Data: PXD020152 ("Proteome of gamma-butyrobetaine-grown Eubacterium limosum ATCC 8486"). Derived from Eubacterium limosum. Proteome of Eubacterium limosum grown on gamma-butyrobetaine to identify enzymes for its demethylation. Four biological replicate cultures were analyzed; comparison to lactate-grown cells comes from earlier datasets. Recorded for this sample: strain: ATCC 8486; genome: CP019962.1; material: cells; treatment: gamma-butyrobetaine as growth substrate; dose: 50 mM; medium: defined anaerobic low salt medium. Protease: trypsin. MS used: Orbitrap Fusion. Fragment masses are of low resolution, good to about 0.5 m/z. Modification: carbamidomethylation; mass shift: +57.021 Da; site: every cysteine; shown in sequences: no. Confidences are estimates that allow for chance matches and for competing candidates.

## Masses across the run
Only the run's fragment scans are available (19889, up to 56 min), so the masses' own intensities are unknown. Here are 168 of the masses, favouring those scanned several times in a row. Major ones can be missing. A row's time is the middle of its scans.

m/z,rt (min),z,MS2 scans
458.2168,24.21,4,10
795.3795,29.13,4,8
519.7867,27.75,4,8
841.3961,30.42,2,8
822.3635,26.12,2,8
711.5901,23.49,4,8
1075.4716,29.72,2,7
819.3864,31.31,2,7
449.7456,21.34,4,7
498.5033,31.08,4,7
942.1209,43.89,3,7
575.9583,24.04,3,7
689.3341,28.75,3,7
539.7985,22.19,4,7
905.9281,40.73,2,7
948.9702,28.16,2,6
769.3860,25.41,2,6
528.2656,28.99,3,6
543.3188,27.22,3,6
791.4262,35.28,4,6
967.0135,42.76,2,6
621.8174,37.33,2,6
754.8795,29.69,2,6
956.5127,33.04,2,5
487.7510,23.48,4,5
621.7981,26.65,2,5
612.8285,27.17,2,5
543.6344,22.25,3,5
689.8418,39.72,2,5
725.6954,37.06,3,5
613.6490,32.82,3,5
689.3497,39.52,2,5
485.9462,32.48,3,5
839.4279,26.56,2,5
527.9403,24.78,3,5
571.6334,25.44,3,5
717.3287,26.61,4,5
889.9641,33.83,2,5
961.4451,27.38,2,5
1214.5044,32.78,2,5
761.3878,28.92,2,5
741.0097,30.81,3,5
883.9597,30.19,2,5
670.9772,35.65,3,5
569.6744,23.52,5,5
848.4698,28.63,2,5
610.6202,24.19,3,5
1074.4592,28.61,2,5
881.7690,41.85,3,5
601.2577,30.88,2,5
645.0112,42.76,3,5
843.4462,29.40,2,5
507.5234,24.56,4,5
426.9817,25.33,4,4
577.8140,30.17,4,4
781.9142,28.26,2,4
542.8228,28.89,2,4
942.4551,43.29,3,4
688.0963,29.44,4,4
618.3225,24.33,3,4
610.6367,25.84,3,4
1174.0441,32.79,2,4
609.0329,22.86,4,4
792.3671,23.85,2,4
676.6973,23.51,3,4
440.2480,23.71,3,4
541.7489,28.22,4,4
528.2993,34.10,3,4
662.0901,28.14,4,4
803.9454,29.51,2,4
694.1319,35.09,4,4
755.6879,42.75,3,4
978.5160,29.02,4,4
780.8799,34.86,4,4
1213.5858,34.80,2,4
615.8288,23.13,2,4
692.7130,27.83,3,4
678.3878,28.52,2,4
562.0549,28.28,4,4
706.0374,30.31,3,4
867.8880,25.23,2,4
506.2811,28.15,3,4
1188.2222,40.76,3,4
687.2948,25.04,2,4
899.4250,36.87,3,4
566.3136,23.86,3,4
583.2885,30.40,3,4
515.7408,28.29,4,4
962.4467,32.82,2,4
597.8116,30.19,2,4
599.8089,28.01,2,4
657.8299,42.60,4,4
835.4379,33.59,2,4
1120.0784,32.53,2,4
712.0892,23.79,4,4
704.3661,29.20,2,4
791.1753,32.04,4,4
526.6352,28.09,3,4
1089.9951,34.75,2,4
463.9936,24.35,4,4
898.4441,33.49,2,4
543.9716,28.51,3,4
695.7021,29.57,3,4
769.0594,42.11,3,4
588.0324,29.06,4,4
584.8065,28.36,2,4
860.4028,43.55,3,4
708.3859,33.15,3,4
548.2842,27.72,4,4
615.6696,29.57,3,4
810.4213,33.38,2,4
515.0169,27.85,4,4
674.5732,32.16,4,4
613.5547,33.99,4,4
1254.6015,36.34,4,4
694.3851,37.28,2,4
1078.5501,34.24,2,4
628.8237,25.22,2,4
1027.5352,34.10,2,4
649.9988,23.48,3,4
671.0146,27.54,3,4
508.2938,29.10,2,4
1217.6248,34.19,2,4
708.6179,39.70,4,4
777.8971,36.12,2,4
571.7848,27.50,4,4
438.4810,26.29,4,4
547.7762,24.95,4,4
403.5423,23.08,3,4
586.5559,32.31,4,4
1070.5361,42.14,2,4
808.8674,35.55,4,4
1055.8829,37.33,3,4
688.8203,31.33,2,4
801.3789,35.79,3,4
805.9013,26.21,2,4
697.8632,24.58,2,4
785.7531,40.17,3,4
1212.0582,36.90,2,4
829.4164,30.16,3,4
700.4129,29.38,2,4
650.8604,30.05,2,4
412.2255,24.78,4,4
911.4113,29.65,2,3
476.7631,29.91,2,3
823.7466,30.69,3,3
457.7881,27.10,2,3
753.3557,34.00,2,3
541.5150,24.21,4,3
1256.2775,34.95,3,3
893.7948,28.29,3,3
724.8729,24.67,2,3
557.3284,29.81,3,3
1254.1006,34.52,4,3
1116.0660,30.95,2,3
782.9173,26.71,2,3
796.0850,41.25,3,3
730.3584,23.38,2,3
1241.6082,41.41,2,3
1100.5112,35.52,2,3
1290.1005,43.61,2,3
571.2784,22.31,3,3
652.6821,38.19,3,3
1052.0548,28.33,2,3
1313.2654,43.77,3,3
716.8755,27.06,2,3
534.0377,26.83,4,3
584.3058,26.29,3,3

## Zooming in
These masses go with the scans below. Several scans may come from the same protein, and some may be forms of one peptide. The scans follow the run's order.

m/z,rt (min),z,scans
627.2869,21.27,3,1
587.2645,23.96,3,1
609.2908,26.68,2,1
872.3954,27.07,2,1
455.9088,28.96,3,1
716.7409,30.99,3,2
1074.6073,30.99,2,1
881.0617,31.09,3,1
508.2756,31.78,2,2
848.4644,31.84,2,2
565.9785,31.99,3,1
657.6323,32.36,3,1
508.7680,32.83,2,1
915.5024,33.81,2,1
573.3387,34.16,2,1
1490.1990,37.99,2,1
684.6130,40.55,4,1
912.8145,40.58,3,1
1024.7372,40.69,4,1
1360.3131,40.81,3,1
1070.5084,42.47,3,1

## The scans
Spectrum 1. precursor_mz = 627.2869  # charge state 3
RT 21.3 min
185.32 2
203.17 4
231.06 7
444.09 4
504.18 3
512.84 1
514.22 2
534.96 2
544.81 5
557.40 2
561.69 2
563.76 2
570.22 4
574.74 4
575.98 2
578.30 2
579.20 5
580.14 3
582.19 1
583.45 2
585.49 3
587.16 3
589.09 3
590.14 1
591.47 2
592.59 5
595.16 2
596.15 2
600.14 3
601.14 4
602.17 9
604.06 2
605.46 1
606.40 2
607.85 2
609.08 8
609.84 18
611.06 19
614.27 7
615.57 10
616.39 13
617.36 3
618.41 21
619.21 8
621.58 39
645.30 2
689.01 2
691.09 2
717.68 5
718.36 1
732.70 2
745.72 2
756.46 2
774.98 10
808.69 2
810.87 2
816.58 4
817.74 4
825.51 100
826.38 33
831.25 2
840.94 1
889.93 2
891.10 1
First choice: TETDSEENKNIDEEVK
Posterior probability: 99%
Matched peaks: 825.51 y14^2+ | 621.58 p-H2O^3+ | 774.98 y13^2+ | 602.17 y5-NH3 | 609.08 y10^2+ | 231.06 b2 | 574.74 b10^2+ | 203.17 a2 | 504.18 y4 | 689.01 b12^2+

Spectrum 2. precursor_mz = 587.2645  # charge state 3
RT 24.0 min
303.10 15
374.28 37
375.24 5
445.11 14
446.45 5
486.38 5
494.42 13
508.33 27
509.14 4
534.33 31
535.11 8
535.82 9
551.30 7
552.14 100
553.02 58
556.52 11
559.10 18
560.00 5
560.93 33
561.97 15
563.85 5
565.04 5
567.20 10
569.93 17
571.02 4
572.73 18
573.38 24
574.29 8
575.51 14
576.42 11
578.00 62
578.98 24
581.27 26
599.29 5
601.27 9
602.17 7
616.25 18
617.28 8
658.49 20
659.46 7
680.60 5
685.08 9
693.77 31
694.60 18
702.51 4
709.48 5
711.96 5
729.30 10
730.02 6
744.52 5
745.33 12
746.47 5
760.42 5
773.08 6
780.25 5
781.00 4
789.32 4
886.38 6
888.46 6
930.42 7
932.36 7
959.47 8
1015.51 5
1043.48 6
First choice: MEM(+15.99)HIDIEEGNAAGAR
Posterior probability: 60%
Next best: M(+15.99)EMHIDIEEGNAAGAR, 40%
Positional isomers that this scan does not fully resolve.
Matched peaks (first sequence): 552.14 y11^2+ | 374.28 y4 | 693.77 b12^2+ | 508.33 b8^2+ | 581.27 p-H2O^3+ | 658.49 b11^2+ | 572.73 b9^2+ | 616.25 y7 | 559.10 y6 | 303.10 y3 | 445.11 y5 | 494.42 y10^2+ | 745.33 y8 | 729.30 b13^2+ | 601.27 b10^2+ | 617.28 y7 13C | 886.38 b7 | 746.47 y8 13C | 375.24 y4 13C | 560.00 y6 13C | 1015.51 b8

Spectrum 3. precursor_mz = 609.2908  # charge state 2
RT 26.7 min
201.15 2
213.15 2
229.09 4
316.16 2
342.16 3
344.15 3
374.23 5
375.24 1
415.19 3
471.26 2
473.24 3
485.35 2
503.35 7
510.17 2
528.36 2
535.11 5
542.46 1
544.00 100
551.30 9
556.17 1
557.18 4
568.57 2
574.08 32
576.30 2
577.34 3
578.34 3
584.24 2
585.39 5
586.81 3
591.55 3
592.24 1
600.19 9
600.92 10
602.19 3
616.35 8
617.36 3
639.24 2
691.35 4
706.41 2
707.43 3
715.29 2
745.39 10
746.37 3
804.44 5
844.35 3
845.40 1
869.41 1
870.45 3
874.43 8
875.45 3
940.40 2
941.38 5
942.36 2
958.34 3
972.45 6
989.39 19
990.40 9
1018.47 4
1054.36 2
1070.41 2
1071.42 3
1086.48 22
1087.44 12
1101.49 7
First choice: MPDEELENIK
Posterior probability: 99%
Matched peaks: 544.00 y9^2+ | 1086.48 y9 | 989.39 y8 | 1087.44 y9 13C | 745.39 y6 | 990.40 y8 13C | 600.19 p-H2O^2+ | 616.35 y5 | 874.43 y7 | 503.35 y4 | 972.45 y8-NH3 | 941.38 b8-NH3 | 374.23 y3 | 229.09 b2 | 844.35 b7 | 875.45 y7 13C | 746.37 y6 13C | 473.24 b4 | 344.15 b3 | 1071.42 b9 | 602.19 b5 | 617.36 y5 13C | 958.34 b8 | 584.24 b5-H2O | 715.29 b6 | 201.15 a2 | 940.40 b8-H2O | 942.36 b8-NH3 13C | 316.16 a3 | 845.40 b7 13C | 375.24 y3 13C

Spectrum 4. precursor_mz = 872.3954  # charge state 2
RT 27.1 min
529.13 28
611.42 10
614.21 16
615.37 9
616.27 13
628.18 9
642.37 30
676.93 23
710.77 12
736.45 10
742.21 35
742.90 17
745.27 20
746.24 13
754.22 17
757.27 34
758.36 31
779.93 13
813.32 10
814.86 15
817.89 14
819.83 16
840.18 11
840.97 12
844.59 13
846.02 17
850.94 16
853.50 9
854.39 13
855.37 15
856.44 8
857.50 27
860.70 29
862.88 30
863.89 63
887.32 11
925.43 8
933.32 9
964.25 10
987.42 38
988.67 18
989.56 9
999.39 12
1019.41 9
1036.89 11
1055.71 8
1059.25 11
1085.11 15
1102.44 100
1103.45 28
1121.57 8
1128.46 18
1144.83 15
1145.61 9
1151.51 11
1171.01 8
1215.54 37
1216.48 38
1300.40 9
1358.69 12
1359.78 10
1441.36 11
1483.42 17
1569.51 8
First choice: MEMHIDIEEGNAAGAR
Posterior probability: 99%
Matched peaks: 1102.44 y11 | 987.42 y10 | 1215.54 y12 | 742.21 y14^2+ | 757.27 b6 | 642.37 b5 | 1103.45 y11 13C | 529.13 b4 | 676.93 y13^2+ or b12-H2O^2+ | 745.27 y8 | 1128.46 b9 | 614.21 a5 | 616.27 y7 | 999.39 b8 | 1569.51 b15

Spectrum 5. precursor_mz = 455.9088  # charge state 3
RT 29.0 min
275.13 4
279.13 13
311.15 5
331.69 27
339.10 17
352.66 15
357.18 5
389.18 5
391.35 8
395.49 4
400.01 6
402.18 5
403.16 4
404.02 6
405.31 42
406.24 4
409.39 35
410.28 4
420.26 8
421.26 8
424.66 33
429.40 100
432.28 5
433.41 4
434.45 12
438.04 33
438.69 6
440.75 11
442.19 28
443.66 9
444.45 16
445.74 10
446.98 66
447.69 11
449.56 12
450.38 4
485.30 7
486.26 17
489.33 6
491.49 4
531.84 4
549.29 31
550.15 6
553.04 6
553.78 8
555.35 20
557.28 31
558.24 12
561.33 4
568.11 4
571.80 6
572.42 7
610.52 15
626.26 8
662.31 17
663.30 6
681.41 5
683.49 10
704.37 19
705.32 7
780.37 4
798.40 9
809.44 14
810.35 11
First choice: KEDIAFICEIK
Posterior probability: 99%
Matched peaks: 405.31 y6^2+ | 409.39 b7^2+ | 549.29 y4 | 557.28 b5 | 331.69 y5^2+ | 704.37 b6 | 662.31 y5 | 486.26 b4 | 352.66 b6^2+ | 610.52 b10^2+ or y10-H2O^2+ | 809.44 y6 | 279.13 b5^2+ | 558.24 b5 13C | 440.75 y7^2+ | 553.78 b9^2+ | 705.32 b6 13C | 663.30 y5 13C | 550.15 y4 13C | 389.18 y3

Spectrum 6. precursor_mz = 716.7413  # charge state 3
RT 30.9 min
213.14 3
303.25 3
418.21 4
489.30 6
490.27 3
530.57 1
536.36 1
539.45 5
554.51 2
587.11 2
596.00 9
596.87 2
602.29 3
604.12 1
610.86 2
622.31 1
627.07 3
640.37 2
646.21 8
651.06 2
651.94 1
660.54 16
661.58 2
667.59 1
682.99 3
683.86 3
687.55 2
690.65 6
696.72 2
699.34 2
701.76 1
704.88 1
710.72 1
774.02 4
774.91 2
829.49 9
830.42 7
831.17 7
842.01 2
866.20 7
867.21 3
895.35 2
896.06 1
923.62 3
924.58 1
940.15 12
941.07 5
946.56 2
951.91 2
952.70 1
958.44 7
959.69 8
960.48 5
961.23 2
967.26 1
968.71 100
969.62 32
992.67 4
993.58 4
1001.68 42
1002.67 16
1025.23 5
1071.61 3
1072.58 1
First choice: VLGPVRPETQLELNIADGVK
Posterior probability: 99%
Matched peaks: 968.71 y18^2+ | 1001.68 b19^2+ | 660.54 b12^2+ | 940.15 y17^2+ | 829.49 y8 | 596.00 b11^2+ | 866.20 b16^2+ | 958.44 y9 | 489.30 y5 | 539.45 b10^2+ | 1025.23 y19^2+ | 774.02 b14^2+ | 418.21 y4 | 303.25 y3 | 602.29 y6 | 923.62 b17^2+ | 490.27 y5 13C | 1071.61 y10 | 213.14 b2 | 1072.58 y10 13C

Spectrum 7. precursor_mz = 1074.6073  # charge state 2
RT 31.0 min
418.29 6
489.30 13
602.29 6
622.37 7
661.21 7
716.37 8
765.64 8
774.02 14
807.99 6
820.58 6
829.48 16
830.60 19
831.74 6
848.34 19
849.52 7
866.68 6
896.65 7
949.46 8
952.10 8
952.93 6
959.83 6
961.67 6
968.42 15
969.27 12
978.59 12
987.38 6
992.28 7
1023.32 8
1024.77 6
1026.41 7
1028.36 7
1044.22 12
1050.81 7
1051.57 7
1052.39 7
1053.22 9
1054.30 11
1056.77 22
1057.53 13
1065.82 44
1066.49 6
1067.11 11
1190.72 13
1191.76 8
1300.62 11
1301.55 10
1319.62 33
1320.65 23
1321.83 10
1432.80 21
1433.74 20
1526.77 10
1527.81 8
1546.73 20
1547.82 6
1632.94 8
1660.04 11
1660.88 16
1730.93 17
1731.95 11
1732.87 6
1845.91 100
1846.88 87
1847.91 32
The same neutral mass as scan 6, in a different charge state and at about the same time. The peaks in common include that scan's b14^2+, y4, y5, y6, y8 and y18^2+.
First choice: VLGPVRPETQLELNIADGVK
Posterior probability: 99%
Matched peaks: 1845.91 b17 | 1846.88 b17 13C | 1065.82 p-H2O^2+ | 1319.62 b12 | 1320.65 b12 13C | 1432.80 b13 | 1433.74 b13 13C | 1546.73 b14 | 830.60 b15^2+ or b8-H2O | 848.34 b8 | 1730.93 b16 | 829.48 y8 | 968.42 y18^2+ | 774.02 b14^2+ | 489.30 y5 | 1190.72 b11 | 1300.62 y12 | 1660.04 b15 | 1731.95 b16 13C | 1526.77 y14 | 1301.55 y12 13C | 949.46 b9 | 716.37 y7 | 952.10 b18^2+ | 1191.76 b11 13C | 1527.81 y14 13C | 622.37 b6 | 849.52 b8 13C | 418.29 y4 | 602.29 y6 | 1547.82 b14 13C | 820.58 a8

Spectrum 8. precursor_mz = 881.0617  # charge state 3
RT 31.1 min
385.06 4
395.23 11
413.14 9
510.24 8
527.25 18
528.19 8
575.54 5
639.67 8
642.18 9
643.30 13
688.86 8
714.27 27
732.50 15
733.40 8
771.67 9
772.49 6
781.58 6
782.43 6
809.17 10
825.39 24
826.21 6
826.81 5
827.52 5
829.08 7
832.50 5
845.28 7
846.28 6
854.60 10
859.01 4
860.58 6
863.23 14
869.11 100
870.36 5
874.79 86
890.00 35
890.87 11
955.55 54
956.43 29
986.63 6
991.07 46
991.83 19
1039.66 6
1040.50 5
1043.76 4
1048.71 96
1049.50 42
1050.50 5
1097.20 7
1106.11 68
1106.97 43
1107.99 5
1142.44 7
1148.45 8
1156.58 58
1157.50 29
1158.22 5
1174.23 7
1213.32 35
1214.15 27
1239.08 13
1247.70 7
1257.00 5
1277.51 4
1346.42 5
First choice: QSLTDDAMESVSVEETHEAGTFEK as its M+1 isotope
Posterior probability: 99%
Matched peaks: 1048.71 y19^2+ | 874.79 p-H2O^3+ | 1106.11 y20^2+ | 1156.58 y21^2+ | 955.55 y17^2+ | 991.07 y18^2+ | 1213.32 y22^2+ | 890.00 y16^2+ | 714.27 b7-NH3 | 825.39 y15^2+ | 527.25 b5-H2O | 732.50 y13^2+ | 643.30 b6-NH3 | 809.17 y22^3+ | 413.14 b4-NH3 | 771.67 y21^3+ | 642.18 b6-H2O | 688.86 y12^2+ | 1148.45 y10 | 510.24 y9^2+ | 845.28 b8-NH3 | 1277.51 y11

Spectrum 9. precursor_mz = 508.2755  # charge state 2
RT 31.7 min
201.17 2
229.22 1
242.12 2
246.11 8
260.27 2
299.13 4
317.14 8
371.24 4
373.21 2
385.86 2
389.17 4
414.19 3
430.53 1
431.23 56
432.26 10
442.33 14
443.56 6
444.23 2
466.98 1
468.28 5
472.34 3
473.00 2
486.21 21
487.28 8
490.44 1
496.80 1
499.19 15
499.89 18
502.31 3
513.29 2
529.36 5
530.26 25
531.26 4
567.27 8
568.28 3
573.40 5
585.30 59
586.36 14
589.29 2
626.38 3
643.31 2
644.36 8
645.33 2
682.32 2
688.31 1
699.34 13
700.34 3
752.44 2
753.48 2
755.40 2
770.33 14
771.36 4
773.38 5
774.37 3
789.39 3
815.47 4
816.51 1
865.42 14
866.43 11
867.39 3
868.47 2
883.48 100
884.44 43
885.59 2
First choice: TVGDIVNALN
Posterior probability: 99%
Matched peaks: 883.48 b9 | 585.30 b6 | 431.23 y4 | 884.44 b9 13C | 530.26 y5 | 486.21 b5 | 499.19 p-H2O^2+ | 586.36 b6 13C | 770.33 b8 | 865.42 b9-H2O | 699.34 b7 | 432.26 y4 13C | 567.27 b6-H2O | 246.11 y2 | 317.14 y3 | 487.28 b5 13C | 468.28 b5-H2O | 771.36 b8 13C | 531.26 y5 13C | 299.13 y3-H2O | 815.47 y8 | 414.19 y4-NH3 | 626.38 y6-NH3 | 568.28 b6-H2O 13C | 700.34 b7 13C | 752.44 b8-H2O | 201.17 b2 | 373.21 b4 | 816.51 y8 13C

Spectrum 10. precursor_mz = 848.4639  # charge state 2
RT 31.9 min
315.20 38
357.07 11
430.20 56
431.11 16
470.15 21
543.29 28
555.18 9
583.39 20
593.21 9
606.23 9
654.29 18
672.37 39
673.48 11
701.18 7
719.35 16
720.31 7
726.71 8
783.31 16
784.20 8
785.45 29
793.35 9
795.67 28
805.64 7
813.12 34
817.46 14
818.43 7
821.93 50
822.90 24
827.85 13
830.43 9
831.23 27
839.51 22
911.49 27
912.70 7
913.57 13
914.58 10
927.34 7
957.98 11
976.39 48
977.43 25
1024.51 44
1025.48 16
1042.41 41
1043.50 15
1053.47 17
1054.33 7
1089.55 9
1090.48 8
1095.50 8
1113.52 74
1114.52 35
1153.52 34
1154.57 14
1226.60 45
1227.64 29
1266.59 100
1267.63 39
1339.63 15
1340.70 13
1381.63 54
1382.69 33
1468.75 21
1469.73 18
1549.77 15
First choice: VQEIIAEQLELDPAK
Posterior probability: 99%
Matched peaks: 1266.59 b11 | 1113.52 y10 | 430.20 y4 | 1381.63 b12 | 1226.60 y11 | 1024.51 b9 | 1042.41 y9 | 672.37 y6 | 1267.63 b11 13C | 315.20 y3 | 1114.52 y10 13C | 1153.52 b10 | 1382.69 b12 13C | 785.45 y7 | 1227.64 y11 13C | 543.29 y5 | 911.49 b8 | 839.51 p-H2O^2+ | 1468.75 y13 | 470.15 b4 | 583.39 b5 | 654.29 b6 | 1469.73 y13 13C | 431.11 y4 13C | 783.31 b7 | 1339.63 y12 | 1549.77 b14 | 1043.50 y9 13C | 1154.57 b10 13C | 1340.70 y12 13C | 913.57 y8 | 357.07 b3 | 673.48 y6 13C | 784.20 b7 13C | 1095.50 y10-H2O

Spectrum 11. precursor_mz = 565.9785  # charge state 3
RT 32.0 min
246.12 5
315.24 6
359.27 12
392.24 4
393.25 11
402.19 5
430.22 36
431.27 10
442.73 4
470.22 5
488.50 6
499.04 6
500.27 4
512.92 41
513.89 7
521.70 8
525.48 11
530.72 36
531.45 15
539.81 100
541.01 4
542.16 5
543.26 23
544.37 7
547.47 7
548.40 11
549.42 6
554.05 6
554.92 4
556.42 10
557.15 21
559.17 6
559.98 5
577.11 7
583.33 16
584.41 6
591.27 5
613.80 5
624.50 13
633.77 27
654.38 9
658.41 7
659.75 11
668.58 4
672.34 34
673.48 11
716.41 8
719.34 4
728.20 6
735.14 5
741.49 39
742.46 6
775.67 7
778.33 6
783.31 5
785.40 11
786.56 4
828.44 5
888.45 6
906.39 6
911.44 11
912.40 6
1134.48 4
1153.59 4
The same neutral mass as scan 10, in a different charge state and at about the same time. Recurring here: scan 10's b6, b8, b10, y3, y4, y5, y6 and y7.
First choice: VQEIIAEQLELDPAK
Posterior probability: 99%
Matched peaks: 512.92 b9^2+ | 430.22 y4 | 672.34 y6 | 633.77 b11^2+ | 543.26 y5 | 557.15 y10^2+ | 583.33 b5 | 911.44 b8 | 785.40 y7 | 393.25 y7^2+ | 673.48 y6 13C | 548.40 y10-H2O^2+ | 431.27 y4 13C | 654.38 b6 | 521.70 y9^2+ | 544.37 y5 13C | 315.24 y3 | 912.40 b8 13C | 584.41 b5 13C | 613.80 y11^2+ | 470.22 b4 | 786.56 y7 13C | 392.24 b7^2+ | 1153.59 b10

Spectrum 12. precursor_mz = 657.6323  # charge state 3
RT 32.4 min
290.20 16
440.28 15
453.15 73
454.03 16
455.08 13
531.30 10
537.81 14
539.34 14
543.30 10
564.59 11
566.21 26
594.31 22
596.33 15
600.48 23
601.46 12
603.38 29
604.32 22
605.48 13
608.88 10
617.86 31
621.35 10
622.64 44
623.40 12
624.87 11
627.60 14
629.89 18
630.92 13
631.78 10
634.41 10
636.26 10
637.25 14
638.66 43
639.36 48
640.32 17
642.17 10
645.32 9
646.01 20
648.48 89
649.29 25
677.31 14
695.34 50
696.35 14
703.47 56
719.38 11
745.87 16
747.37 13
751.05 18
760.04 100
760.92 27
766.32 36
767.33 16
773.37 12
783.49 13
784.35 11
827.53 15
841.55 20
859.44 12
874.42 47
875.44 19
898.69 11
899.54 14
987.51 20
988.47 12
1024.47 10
First choice: ESHEILDYSMAELYDR
Posterior probability: 99%
Matched peaks: 760.04 b13^2+ | 453.15 y3 | 703.47 b12^2+ | 695.34 y5 | 638.66 b11^2+ | 766.32 y6 | 603.38 b10^2+ | 566.21 y4 | 594.31 b10-H2O^2+ | 841.55 b14^2+ | 629.89 b11-H2O^2+ | 767.33 y6 13C | 454.03 y3 13C | 290.20 y2 | 677.31 y5-H2O | 537.81 b9^2+ | 696.35 y5 13C

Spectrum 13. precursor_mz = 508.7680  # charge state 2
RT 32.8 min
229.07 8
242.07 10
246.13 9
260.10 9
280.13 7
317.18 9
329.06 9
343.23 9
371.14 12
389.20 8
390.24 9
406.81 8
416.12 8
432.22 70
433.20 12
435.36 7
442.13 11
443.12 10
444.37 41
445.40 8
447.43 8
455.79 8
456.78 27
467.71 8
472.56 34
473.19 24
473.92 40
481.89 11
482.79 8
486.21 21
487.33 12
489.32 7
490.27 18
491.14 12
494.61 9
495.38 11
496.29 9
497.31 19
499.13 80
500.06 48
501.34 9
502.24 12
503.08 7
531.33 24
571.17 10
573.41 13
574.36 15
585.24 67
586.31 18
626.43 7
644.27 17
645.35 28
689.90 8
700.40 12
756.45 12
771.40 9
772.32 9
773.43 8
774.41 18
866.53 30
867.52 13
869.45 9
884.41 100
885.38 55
Relative to scan 9, this peptide measures about 0.98 Da heavier. Shared peaks include scan 9's b5, b6, y2 and y3.
First choice: TVGDIVN(+0.98)ALN
Posterior probability: 99%
Matched peaks: 884.41 b9 | 432.22 y4 | 585.24 b6 | 885.38 b9 13C | 531.33 y5 | 486.21 b5 | 586.31 b6 13C | 644.27 y6 | 700.40 b7 | 433.20 y4 13C | 246.13 y2 | 771.40 b8 | 317.18 y3 | 229.07 y2-NH3

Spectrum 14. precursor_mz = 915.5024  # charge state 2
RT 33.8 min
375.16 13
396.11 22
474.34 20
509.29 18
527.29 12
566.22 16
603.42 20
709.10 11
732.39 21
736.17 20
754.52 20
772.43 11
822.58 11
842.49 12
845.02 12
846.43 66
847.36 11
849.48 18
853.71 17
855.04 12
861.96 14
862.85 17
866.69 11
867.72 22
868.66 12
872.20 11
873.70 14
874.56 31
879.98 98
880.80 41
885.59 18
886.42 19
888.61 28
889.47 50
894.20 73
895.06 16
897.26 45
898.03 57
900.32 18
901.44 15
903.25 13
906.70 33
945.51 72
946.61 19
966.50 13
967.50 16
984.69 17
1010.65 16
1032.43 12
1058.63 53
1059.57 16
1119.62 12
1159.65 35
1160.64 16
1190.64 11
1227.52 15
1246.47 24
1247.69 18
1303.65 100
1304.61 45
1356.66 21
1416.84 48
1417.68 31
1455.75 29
First choice: SVGAVIGSTLVNEEVLSR
Posterior probability: 99%
Matched peaks: 1303.65 y12 | 945.51 y8 | 846.43 y7 | 1058.63 y9 | 1416.84 y13 | 1304.61 y12 13C | 1159.65 y10 | 906.70 p-H2O^2+ | 1417.68 y13 13C | 1455.75 b15 | 732.39 y6 | 1356.66 b14 | 603.42 y5 | 474.34 y4 | 946.61 y8 13C | 885.59 b10 | 509.29 b6-H2O | 984.69 b11 | 1160.64 y10 13C | 1059.57 y9 13C | 1227.52 b13 | 966.50 b11-H2O | 375.16 y3 | 527.29 b6 | 822.58 y16^2+ | 709.10 y13^2+ | 772.43 b9 | 847.36 y7 13C | 872.20 y17^2+

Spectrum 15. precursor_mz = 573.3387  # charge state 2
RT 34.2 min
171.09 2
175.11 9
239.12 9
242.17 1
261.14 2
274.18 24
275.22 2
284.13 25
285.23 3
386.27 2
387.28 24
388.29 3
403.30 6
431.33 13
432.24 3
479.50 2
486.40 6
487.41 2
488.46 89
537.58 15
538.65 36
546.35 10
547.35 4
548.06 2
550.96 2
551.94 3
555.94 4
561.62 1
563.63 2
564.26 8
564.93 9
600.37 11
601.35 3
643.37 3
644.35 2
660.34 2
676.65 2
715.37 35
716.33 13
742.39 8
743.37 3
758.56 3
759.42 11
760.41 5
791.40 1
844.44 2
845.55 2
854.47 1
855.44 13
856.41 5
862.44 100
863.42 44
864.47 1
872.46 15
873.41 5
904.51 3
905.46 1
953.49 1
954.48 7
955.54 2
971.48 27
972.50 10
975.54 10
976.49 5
First choice: GLIFN(+0.98)NVLVR
Posterior probability: 95%
Matched peaks: 862.44 y7 | 488.46 y8^2+ | 863.42 y7 13C | 715.37 y6 | 971.48 b9 | 284.13 b3 | 274.18 y2 | 387.28 y3 | 872.46 b8 | 855.44 b8-NH3 | 431.33 b4 | 716.33 y6 13C | 759.42 b7 | 600.37 y5 | 972.50 b9 13C | 975.54 y8 | 546.35 b5 | 175.11 y1 | 564.26 p-H2O^2+ | 742.39 b7-NH3 | 954.48 b9-NH3 | 403.30 a4 | 486.40 y4 | 873.41 b8 13C | 856.41 b8-NH3 13C | 976.49 y8 13C | 760.41 b7 13C | 547.35 b5 13C | 743.37 b7-NH3 13C | 601.35 y5 13C | 388.29 y3 13C | 643.37 b6-NH3 | 432.24 b4 13C | 955.54 b9-NH3 13C | 660.34 b6 | 487.41 y4 13C | 854.47 b8-H2O

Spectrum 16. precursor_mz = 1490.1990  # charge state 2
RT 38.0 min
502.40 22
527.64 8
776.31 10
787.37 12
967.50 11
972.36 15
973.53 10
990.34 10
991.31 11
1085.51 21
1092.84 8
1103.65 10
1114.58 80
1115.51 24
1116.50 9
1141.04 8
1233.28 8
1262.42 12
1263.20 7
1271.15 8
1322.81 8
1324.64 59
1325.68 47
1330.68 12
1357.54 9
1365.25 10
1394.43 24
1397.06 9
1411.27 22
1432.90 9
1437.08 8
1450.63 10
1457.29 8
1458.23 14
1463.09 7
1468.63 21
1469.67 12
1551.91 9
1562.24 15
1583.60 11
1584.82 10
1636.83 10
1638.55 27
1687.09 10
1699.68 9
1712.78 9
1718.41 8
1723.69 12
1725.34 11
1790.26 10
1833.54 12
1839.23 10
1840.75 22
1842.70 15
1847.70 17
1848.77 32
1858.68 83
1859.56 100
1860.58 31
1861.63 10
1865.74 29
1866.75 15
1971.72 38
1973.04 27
First choice: ETATIDYLTICDDGSPLPMVGDLPEKE
Posterior probability: 90%
Matched peaks: 1859.56 y17 13C | 1858.68 y17 | 1114.58 y10 | 1324.64 y12 | 1325.68 y12 13C | 1971.72 y18 | 1865.74 b17 | 1115.51 y10 13C | 1840.75 y17-H2O | 502.40 y4 | 1468.63 y14 | 1847.70 b17-H2O | 1866.75 b17 13C | 787.37 y7 | 1469.67 y14 13C | 1583.60 y15 | 990.34 b9-H2O | 776.31 b7-H2O | 1103.65 b10-H2O | 1450.63 y14-H2O

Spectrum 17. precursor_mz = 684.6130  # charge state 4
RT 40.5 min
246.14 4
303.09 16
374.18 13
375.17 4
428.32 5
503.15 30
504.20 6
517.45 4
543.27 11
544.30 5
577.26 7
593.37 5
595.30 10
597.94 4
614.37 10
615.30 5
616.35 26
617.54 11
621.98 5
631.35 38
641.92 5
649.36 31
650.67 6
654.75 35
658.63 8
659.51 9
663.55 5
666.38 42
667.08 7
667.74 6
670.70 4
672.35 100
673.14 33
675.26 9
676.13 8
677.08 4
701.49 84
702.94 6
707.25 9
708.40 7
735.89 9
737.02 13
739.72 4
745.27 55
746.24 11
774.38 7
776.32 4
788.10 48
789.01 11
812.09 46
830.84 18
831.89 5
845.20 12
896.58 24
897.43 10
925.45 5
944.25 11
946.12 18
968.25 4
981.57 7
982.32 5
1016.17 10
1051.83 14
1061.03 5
First choice: IADTLGLTALVEAHDAAEVASALEAGAR
Posterior probability: 90%
Matched peaks: 503.15 y5 | 616.35 y6 | 896.58 b18^2+ | 946.12 b19^2+ | 303.09 y3 | 374.18 y4 | 845.20 y9 or y26-H2O^3+ | 944.25 y10 | 617.54 y6 13C | 543.27 a6 | 1016.17 b21-H2O^2+ | 981.57 b20^2+ | 774.38 y8 | 504.20 y5 13C | 375.17 y4 13C | 246.14 y2

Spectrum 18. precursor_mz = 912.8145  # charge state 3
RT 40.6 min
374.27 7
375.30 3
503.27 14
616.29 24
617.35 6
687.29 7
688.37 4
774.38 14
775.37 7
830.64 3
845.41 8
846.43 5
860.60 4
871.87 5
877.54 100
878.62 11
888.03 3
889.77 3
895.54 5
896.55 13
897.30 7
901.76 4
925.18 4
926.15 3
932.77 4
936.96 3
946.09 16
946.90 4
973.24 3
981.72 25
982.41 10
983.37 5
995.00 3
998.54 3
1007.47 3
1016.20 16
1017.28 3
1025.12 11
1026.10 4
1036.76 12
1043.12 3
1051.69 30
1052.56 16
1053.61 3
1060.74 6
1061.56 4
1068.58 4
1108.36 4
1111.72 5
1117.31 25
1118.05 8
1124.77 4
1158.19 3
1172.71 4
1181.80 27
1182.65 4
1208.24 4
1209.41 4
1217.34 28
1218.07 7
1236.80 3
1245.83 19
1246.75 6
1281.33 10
First choice: IADTLGLTALVEAHDAAEVASALEAGAR as its M+1 isotope
Posterior probability: 90%
Matched peaks: 1051.69 b22-H2O^2+ | 1217.34 b25^2+ | 1181.80 b24^2+ | 1117.31 b23^2+ | 981.72 b20^2+ | 616.29 y6 | 1245.83 b26^2+ | 946.09 b19^2+ | 1016.20 b21-H2O^2+ | 503.27 y5 | 774.38 y8 | 896.55 b18^2+ | 1025.12 b21^2+ | 1281.33 b27^2+ | 845.41 y9 | 775.37 y8 13C | 687.29 y7 | 374.27 y4 | 617.35 y6 13C | 1060.74 b22^2+ | 1111.72 y23^2+ | 846.43 y9 13C | 1068.58 b11 | 688.37 y7 13C

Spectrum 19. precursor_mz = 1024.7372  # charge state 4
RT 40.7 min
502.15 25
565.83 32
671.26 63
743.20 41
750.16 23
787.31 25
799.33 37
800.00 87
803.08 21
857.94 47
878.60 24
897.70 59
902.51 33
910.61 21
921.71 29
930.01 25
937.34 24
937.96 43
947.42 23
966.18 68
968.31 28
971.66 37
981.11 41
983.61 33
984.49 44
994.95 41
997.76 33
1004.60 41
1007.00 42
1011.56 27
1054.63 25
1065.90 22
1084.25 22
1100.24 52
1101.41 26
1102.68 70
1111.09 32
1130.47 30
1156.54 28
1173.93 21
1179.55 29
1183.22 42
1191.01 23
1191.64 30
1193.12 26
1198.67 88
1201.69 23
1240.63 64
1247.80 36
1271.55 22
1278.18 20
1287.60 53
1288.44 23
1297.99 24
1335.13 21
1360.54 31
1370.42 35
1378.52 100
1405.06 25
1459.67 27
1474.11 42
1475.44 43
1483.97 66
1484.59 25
First choice: N(+0.98)GQLACIVDKETATIDYLTICDDGSPLPM(+15.99)VGDLPEKE as its M+1 isotope
Posterior probability: 85%
Matched peaks: 1378.52 b25^2+ | 1240.63 y22^2+ | 1183.22 y21^2+ | 994.95 y18^2+ or b18-H2O^2+ | 1111.09 b20^2+ | 1130.47 y10 | 1484.59 y14 | 787.31 y7 | 1054.63 b19^2+ | 502.15 y4 | 947.42 b17^2+ | 1191.01 b21^2+ | 1201.69 a11

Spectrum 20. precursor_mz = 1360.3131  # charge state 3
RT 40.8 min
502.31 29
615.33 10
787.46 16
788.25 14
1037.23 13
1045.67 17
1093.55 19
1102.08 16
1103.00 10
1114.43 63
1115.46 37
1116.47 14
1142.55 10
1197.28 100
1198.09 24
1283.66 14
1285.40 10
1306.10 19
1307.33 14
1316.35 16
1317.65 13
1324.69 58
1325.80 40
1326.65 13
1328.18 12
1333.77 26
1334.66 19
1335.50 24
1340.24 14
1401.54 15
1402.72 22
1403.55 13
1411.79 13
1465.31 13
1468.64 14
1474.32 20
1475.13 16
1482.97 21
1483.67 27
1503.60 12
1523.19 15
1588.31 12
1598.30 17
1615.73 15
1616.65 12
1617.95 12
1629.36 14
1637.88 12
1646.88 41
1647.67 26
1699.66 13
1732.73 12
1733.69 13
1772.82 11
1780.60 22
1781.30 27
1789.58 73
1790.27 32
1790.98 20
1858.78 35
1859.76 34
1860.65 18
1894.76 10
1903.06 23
Against scan 16, the neutral mass is about 1099.53 Da heavier. The peaks in common include scan 16's y4, y7, y10, y12, y14 and y17.
First choice: N(+0.98)GQLACIVDKETATIDYLTICDDGSPLPMVGDLPEKE
Posterior probability: 55%
Matched peaks: 1789.58 b33^2+ | 1114.43 y10 | 1324.69 y12 | 1646.88 b30^2+ | 1325.80 y12 13C | 1115.46 y10 13C | 1858.78 y17 | 1859.76 y17 13C | 502.31 y4 | 1483.67 b27^2+ | 1474.32 b27-H2O^2+ | 1306.10 b23^2+ | 1093.55 y20^2+ | 1045.67 b19-H2O^2+ | 787.46 y7 | 1102.08 b20-H2O^2+ or y30-H2O^3+ | 1615.73 b15 | 1401.54 b13 | 1468.64 y14 | 1037.23 y19^2+ | 1411.79 y13 | 1616.65 b15 13C | 1732.73 b32^2+ | 1588.31 b29-H2O^2+ | 1637.88 b30-H2O^2+ | 615.33 y5

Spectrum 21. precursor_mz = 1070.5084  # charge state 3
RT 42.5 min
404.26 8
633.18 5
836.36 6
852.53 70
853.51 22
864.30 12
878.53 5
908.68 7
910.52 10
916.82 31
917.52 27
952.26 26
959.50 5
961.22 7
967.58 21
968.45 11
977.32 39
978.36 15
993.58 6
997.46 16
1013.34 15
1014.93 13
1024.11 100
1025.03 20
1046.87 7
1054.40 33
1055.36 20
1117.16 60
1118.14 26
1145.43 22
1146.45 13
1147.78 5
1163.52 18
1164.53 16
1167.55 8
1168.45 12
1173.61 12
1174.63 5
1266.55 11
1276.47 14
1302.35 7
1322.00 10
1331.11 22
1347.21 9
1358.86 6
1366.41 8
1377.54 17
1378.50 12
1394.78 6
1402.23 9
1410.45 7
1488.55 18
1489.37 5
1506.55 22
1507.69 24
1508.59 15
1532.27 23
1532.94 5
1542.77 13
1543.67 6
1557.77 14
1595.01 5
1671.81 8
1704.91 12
First choice: DYEAAGADAISVLTEPEYFLGSDDYLSAVK
Posterior probability: 99%
Matched peaks: 1024.11 y18^2+ | 852.53 y15^2+ | 1117.16 y20^2+ | 977.32 b10 | 1054.40 y10 | 916.82 y16^2+ | 1507.69 b15 13C | 1532.27 b29^2+ | 1331.11 y25^2+ | 1145.43 b12-H2O | 1506.55 b15 | 967.58 y17^2+ | 1055.36 y10 13C | 1488.55 b15-H2O | 1163.52 b12 | 1377.54 b14 | 997.46 y9 | 1164.53 b12 13C | 978.36 b10 13C | 1013.34 b19-H2O^2+ or b19-NH3^2+ | 1276.47 b13 | 1146.45 b12-H2O 13C | 1014.93 y18-H2O^2+ | 1378.50 b14 13C | 864.30 b9 | 1173.61 y21^2+ | 1266.55 y23^2+ | 1347.21 b25^2+ | 404.26 y4 | 1366.41 y26^2+ | 1167.55 y11 | 1302.35 y24^2+ | 1394.78 b26-H2O^2+ | 1489.37 b15-H2O 13C

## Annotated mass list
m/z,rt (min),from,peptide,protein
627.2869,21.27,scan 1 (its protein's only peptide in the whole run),TETDSEENKNIDEEVK,Uncharacterized protein (A0AAC9W3S8) (rests on one peptide)
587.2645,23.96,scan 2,MEM(+15.99)HIDIEEGNAAGAR (site uncertain),Phosphate propanoyltransferase (A0A0U2MGY7)
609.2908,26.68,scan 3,MPDEELENIK,acpP
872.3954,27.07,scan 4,MEMHIDIEEGNAAGAR,Phosphate propanoyltransferase (A0A0U2MGY7)
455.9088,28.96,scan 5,KEDIAFICEIK,trpC
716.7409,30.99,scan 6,VLGPVRPETQLELNIADGVK,Phosphate propanoyltransferase (A0A0U2MGY7)
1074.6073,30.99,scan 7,VLGPVRPETQLELNIADGVK,Phosphate propanoyltransferase (A0A0U2MGY7)
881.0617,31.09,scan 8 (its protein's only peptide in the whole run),QSLTDDAMESVSVEETHEAGTFEK as its M+1 isotope,Uncharacterized protein (A0AAC9QWX6) (rests on one peptide)
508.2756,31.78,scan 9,TVGDIVNALN,acpP
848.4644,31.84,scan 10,VQEIIAEQLELDPAK,acpP
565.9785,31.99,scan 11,VQEIIAEQLELDPAK,acpP
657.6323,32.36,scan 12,ESHEILDYSMAELYDR,DUF445 family protein (A0ABT5UMR6)
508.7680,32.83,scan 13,TVGDIVN(+0.98)ALN,acpP
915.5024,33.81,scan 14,SVGAVIGSTLVNEEVLSR,DUF445 family protein (A0ABT5UMR6)
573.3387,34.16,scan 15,GLIFN(+0.98)NVLVR,Phosphate propanoyltransferase (A0A0U2MGY7)
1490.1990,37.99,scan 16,ETATIDYLTICDDGSPLPMVGDLPEKE,Phosphate propanoyltransferase (A0A0U2MGY7)
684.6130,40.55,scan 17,IADTLGLTALVEAHDAAEVASALEAGAR,trpC
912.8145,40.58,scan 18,IADTLGLTALVEAHDAAEVASALEAGAR as its M+1 isotope,trpC
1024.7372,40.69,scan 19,N(+0.98)GQLACIVDKETATIDYLTICDDGSPLPM(+15.99)VGDLPEKE as its M+1 isotope,Phosphate propanoyltransferase (A0A0U2MGY7)
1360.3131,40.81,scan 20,N(+0.98)GQLACIVDKETATIDYLTICDDGSPLPMVGDLPEKE (uncertain),"Phosphate propanoyltransferase (A0A0U2MGY7), if the peptide is right"
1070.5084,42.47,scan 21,DYEAAGADAISVLTEPEYFLGSDDYLSAVK,trpC

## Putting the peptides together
- Scans 2, 4, 6, 7, 15, 16 and 19: 5 peptides of Phosphate propanoyltransferase (B2M23_09570, A0A0U2MGY7). These scans cover residues 63-82, 151-160 and 167-219 of its 219 residues. Scan 20 may belong here too.
- Scans 3, 9, 10, 11 and 13: 3 peptides of Acyl carrier protein (acpP, A0AAC9QW15). These scans cover residues 8-22 and 55-74 of its 74 residues.
- Scans 5, 17, 18 and 21: 3 peptides of Indole-3-glycerol phosphate synthase (trpC, A0AAC9W412). These scans cover residues 47-57, 78-107 and 155-182 of its 261 residues.
- Scans 12 and 14: 2 peptides of DUF445 family protein (PTZ04_08065, A0ABT5UMR6). These scans cover residues 58-75 and 201-216 of its 298 residues.